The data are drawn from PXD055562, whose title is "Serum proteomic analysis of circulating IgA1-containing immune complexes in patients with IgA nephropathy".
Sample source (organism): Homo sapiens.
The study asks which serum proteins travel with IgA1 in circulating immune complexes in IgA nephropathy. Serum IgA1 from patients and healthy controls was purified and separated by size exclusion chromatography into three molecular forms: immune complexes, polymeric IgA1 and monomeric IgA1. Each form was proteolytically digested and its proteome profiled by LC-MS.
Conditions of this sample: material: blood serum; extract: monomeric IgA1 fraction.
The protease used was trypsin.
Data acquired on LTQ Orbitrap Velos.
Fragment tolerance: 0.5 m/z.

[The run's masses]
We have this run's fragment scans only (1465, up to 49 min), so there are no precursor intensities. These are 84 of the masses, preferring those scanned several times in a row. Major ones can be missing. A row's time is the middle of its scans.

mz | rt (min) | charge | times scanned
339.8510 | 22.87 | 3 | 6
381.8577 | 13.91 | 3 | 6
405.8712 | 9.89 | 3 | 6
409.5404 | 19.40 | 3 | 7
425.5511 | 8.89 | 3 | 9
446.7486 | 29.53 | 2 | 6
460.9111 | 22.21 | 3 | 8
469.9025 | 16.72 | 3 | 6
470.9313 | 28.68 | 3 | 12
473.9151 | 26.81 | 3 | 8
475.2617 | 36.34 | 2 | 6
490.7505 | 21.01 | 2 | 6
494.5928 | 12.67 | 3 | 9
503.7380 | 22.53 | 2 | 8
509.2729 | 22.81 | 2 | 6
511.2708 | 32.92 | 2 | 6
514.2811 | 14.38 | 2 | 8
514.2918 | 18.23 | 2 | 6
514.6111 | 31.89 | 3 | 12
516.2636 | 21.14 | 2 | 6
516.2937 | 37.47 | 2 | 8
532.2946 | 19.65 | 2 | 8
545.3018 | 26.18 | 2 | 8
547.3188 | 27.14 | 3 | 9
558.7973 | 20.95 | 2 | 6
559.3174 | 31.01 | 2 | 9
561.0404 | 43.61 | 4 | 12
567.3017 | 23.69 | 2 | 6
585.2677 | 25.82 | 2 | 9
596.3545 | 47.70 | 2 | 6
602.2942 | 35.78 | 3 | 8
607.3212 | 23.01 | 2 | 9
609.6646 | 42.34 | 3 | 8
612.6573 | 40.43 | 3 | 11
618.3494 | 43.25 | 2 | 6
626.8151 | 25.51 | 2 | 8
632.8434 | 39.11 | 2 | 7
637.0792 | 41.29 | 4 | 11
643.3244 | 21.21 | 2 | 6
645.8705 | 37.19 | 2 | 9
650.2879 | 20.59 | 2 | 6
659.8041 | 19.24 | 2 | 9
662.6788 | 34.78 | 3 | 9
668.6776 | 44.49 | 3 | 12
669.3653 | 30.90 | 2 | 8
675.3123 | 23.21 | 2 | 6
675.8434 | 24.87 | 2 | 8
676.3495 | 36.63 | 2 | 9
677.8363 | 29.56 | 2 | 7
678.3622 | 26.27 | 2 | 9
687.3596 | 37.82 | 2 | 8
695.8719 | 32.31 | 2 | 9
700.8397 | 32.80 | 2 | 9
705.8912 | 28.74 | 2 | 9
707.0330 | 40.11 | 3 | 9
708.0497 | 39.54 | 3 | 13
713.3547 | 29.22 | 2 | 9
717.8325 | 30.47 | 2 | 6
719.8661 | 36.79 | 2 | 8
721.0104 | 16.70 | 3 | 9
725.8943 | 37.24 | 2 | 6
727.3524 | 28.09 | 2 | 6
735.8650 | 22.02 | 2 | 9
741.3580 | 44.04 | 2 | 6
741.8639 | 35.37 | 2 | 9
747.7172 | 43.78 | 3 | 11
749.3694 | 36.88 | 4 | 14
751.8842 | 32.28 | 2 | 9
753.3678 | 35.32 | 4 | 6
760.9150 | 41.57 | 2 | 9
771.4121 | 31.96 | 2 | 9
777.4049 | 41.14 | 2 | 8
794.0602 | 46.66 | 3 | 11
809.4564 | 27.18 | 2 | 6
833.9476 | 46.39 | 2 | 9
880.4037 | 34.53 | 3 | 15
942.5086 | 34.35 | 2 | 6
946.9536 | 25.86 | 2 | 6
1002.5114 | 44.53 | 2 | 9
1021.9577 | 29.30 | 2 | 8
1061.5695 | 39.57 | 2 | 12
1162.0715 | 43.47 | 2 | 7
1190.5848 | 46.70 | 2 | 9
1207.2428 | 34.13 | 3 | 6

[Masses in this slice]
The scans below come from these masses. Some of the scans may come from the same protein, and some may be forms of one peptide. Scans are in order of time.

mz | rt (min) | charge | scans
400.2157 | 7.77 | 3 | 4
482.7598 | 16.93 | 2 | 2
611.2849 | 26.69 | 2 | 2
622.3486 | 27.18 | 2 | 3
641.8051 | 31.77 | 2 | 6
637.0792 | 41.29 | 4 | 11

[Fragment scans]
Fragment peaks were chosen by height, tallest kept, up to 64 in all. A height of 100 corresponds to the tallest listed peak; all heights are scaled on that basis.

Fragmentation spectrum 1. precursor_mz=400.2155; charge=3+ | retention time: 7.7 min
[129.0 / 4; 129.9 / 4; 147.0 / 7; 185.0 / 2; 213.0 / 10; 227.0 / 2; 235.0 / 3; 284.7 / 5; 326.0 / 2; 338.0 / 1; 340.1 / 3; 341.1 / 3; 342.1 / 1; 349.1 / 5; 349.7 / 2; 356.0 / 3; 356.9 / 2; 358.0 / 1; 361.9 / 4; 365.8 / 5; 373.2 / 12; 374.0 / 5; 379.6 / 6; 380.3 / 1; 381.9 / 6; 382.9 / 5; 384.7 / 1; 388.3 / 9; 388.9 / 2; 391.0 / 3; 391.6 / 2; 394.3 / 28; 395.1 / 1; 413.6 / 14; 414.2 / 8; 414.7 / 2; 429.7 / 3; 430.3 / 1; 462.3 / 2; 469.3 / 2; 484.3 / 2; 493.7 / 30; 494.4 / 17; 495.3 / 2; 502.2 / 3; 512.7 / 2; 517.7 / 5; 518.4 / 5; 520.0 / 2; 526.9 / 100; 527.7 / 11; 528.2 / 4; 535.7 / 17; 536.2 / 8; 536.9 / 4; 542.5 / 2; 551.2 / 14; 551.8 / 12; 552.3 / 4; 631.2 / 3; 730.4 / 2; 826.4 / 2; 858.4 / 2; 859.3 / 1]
Peak labels: no ion series assigned
Sequences that fit: unassigned

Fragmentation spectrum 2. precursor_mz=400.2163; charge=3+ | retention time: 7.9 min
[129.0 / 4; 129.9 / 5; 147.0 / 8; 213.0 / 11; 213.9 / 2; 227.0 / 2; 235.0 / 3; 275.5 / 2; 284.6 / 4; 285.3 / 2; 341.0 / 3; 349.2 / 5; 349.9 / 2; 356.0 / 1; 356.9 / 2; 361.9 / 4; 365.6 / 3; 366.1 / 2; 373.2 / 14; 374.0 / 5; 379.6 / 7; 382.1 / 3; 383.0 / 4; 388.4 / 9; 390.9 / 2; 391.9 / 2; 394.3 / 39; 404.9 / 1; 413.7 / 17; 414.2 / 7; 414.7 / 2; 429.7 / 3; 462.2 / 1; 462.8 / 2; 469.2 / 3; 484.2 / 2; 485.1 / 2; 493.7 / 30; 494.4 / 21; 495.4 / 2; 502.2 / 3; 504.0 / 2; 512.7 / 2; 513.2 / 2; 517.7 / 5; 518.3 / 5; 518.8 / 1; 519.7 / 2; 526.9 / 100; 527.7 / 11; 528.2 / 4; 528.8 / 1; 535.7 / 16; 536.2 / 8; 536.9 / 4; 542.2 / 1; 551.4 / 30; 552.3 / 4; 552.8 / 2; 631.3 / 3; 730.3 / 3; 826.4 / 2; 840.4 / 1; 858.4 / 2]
Peak labels:
y3 +LIK: 373.2
y4 +E: 502.2
y5 +E: 631.3
b2 +SF: 235.0
b6²⁺: 349.2
b7²⁺ +E: 413.7
b9²⁺ +LI: 526.9
y4-H2O: 484.2
precursor-H2O³⁺: 394.3
y3 M+1: 374.0
Sequences that fit: {"SFVAYEELIK": "55%"}

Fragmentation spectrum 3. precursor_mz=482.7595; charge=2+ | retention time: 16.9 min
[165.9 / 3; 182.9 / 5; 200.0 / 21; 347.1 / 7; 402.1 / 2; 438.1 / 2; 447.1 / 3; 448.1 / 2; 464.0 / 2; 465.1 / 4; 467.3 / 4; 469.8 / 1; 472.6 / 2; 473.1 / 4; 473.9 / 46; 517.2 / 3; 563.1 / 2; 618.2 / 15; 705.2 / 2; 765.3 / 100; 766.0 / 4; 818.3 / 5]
Peak labels:
y3 +SIK: 347.1
b5: 618.2
b6 +S: 705.2
b7 +I: 818.3
a2: 200.0
precursor-H2O²⁺: 473.9
Sequences that fit: {"LNQFDSIK": "30%", "AKM(+15.99)SAELAK": "10%"}
More than one sequence is compatible with the scan.
Source protein: Chromodomain-helicase-DNA-binding protein 9 (CHD9, Q3L8U1), if the peptide is right

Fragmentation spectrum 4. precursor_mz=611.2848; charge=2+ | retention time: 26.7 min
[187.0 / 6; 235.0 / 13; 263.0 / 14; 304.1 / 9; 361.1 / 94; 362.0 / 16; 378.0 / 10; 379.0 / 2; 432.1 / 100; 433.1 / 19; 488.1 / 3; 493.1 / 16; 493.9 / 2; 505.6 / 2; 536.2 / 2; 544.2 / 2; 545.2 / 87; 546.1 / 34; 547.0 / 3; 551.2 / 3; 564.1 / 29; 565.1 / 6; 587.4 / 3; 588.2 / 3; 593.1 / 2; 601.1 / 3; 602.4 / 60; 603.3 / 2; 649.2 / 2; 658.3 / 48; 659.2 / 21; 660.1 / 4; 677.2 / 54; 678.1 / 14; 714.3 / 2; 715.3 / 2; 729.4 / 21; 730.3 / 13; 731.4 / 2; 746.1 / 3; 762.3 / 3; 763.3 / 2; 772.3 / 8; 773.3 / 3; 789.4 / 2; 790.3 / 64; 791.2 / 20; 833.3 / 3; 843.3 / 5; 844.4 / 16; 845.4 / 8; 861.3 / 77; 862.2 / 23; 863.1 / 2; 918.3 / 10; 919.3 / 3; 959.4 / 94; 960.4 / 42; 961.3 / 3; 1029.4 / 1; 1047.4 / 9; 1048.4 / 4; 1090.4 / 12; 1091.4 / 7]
Peak labels: no ion series assigned
Sequences that fit: unknown

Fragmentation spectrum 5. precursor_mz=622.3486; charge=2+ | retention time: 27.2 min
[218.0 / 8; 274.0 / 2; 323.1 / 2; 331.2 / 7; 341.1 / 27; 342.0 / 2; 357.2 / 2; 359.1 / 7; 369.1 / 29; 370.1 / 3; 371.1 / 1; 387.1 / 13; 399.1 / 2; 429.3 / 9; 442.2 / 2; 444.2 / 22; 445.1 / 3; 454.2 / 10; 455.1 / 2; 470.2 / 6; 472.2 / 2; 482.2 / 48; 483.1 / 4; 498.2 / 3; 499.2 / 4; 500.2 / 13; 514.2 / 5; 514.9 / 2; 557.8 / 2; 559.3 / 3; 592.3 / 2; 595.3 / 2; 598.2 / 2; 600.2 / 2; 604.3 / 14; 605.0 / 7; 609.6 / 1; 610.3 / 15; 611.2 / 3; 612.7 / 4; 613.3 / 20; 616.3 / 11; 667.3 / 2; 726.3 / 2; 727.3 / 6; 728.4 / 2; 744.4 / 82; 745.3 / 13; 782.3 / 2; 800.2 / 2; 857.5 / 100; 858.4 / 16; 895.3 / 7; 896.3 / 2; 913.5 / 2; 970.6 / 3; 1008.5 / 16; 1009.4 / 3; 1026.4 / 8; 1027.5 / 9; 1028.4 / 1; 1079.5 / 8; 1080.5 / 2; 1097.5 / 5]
Peak labels:
y9: 1027.5
b4: 444.2
b10: 1097.5
b7-NH3: 782.3
b10-H2O: 1079.5
precursor-H2O²⁺: 613.3
y9 M+1: 1028.4
Sequences that fit: {"SEARRQAGIQK": "80%"}

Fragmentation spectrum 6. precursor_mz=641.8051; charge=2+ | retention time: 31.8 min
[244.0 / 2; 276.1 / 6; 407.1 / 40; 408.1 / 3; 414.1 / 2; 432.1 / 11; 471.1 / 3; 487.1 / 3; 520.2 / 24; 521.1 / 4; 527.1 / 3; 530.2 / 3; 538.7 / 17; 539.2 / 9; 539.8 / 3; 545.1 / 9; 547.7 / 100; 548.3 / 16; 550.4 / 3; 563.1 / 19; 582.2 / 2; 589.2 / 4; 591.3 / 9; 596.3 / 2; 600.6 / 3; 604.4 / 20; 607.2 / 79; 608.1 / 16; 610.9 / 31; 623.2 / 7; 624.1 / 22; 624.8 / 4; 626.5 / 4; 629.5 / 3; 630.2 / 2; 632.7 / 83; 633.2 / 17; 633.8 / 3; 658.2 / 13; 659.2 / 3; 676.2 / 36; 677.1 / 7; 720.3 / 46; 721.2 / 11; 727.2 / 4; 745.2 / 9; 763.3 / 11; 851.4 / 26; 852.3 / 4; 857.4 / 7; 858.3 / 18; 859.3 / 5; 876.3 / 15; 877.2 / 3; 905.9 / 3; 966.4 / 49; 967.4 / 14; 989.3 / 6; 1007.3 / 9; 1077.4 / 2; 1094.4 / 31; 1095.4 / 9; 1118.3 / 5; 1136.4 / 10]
Peak labels:
y2 +EK: 276.1
y3 +M: 407.1
y4 +I: 520.2
y5 +S: 607.2
y6 +L: 720.3
y7 +M: 851.4
y8 +D: 966.4
y9 +Q: 1094.4
y9²⁺: 547.7
y10²⁺ +S: 591.3
b4: 432.1
b5 +M: 563.1
b6 +L: 676.2
b7 +S: 763.3
b8 +I: 876.3
b9 +M: 1007.3
b10 +E: 1136.4
y5-H2O: 589.2
y9-NH3: 1077.4
y9-H2O²⁺: 538.7
b4-H2O: 414.1
b5-H2O: 545.1
b6-H2O: 658.2
b7-H2O: 745.2
b8-H2O: 858.3
b9-H2O: 989.3
b10-H2O: 1118.3
precursor-H2O²⁺: 632.7
y3 M+1: 408.1
y4 M+1: 521.1
y5 M+1: 608.1
b6 M+1: 677.1
y6 M+1: 721.2
y7 M+1: 852.3
b8 M+1: 877.2
y8 M+1: 967.4
y9 M+1: 1095.4
Sequences that fit: {"TSQDMLSIMEK": "99%"}
Source protein: Plasma protease C1 inhibitor (SERPING1, P05155)

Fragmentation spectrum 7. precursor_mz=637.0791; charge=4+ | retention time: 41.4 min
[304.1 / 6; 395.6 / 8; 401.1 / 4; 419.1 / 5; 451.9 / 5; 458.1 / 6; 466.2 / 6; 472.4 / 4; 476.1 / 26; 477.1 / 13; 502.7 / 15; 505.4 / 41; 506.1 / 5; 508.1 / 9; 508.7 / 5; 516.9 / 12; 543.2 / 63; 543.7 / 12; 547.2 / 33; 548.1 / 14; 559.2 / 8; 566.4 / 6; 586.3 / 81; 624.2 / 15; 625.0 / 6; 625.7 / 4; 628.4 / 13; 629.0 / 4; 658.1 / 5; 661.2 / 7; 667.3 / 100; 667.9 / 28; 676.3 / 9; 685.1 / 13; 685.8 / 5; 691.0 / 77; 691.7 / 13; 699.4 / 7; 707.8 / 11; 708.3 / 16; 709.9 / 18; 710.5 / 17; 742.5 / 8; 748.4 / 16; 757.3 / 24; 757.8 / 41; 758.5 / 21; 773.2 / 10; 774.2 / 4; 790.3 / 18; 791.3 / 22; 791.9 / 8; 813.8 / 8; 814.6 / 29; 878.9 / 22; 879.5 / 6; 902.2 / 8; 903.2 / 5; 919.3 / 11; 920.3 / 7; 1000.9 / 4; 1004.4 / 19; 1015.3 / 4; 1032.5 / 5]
Peak labels:
y14³⁺: 505.4
y15²⁺ +D: 814.6
y15³⁺: 543.7
y16²⁺ +E: 878.9
y16³⁺: 586.3
b13²⁺: 708.3
Sequences that fit: {"GVKIEFDEDDGPITVADAWRALK": "90%"}
Source protein: E3 ubiquitin-protein ligase RNF19B (RNF19B, Q6ZMZ0)

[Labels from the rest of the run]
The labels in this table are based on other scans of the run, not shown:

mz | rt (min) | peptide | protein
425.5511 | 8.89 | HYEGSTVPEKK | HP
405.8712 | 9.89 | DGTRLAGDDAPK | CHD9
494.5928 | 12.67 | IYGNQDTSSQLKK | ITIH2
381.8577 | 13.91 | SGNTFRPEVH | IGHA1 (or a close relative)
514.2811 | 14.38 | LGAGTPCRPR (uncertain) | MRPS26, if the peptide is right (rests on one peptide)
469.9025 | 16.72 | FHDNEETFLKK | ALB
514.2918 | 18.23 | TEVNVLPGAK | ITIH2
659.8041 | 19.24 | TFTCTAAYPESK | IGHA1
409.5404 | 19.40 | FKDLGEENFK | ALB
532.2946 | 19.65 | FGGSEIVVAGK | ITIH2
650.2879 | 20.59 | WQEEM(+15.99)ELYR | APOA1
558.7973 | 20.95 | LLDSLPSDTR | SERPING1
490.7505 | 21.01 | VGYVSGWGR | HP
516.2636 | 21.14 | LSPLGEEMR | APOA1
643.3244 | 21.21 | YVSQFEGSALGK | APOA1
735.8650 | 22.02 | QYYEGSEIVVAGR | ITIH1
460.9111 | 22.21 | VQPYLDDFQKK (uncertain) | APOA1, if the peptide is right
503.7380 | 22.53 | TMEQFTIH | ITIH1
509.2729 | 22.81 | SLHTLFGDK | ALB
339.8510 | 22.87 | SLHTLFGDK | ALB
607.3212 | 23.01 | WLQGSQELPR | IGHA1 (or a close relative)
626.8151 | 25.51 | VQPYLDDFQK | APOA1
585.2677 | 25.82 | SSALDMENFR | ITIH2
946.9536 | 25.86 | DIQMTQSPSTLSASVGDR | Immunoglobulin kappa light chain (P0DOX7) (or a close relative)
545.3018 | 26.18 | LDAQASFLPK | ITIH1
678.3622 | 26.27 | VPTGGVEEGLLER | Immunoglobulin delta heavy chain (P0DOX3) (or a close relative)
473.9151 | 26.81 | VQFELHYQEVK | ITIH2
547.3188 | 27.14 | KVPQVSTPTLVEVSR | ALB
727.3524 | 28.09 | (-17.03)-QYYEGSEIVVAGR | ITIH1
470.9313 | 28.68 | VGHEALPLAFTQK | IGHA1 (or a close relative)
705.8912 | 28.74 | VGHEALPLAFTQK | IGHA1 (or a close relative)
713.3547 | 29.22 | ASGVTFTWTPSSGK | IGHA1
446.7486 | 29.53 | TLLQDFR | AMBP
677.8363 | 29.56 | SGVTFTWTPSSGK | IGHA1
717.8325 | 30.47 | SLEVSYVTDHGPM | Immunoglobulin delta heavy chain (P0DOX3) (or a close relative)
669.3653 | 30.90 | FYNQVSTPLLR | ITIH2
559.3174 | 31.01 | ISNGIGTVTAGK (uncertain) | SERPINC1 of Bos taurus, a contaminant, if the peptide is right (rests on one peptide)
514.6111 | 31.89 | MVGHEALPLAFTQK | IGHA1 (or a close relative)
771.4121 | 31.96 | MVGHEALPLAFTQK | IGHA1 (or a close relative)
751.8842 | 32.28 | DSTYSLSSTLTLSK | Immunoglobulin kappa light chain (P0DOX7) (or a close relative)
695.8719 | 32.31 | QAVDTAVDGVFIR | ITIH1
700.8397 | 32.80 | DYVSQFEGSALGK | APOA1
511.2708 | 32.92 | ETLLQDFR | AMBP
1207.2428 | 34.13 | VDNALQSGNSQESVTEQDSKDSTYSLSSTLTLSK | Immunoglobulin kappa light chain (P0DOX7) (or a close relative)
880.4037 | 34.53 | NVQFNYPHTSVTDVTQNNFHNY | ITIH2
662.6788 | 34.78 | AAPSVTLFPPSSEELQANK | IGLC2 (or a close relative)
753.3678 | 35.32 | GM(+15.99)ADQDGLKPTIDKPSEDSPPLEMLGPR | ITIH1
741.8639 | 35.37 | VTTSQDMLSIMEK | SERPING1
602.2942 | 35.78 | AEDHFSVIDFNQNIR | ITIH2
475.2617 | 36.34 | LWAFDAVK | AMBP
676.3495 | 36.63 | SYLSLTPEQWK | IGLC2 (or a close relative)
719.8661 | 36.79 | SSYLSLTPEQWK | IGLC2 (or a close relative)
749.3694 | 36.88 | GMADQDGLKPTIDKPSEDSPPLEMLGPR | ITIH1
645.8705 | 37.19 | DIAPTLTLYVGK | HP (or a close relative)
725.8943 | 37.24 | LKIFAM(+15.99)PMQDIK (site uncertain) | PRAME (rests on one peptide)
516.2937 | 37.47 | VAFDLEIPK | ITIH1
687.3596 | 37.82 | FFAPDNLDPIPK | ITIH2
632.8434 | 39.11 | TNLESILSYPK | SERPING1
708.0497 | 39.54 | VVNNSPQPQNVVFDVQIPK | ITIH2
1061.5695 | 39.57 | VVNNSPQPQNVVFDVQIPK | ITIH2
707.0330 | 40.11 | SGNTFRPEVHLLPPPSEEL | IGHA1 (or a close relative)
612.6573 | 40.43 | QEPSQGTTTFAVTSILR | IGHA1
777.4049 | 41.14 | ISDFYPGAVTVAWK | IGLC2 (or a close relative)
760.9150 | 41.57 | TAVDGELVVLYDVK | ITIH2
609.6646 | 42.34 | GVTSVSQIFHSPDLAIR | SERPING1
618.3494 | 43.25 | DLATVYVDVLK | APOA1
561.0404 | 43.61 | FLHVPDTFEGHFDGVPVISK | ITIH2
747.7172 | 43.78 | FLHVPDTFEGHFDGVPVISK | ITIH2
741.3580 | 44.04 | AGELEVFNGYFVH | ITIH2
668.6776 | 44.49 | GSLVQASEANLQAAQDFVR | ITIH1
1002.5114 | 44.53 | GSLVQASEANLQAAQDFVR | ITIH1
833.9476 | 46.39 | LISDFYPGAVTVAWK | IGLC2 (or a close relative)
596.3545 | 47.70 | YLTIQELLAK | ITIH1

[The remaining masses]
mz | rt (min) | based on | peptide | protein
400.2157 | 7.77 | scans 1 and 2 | SFVAYEELIK (uncertain) | -
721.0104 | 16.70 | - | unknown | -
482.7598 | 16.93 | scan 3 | LNQFDSIK (only a guess) | CHD9, if the peptide is right
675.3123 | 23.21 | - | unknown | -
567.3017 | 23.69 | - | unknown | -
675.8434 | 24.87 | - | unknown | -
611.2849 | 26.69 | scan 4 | unknown | -
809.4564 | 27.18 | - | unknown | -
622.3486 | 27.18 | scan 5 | SEARRQAGIQK (uncertain) | -
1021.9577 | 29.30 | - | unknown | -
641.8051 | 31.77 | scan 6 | TSQDMLSIMEK | SERPING1
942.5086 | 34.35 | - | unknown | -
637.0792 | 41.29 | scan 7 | GVKIEFDEDDGPITVADAWRALK | RNF19B
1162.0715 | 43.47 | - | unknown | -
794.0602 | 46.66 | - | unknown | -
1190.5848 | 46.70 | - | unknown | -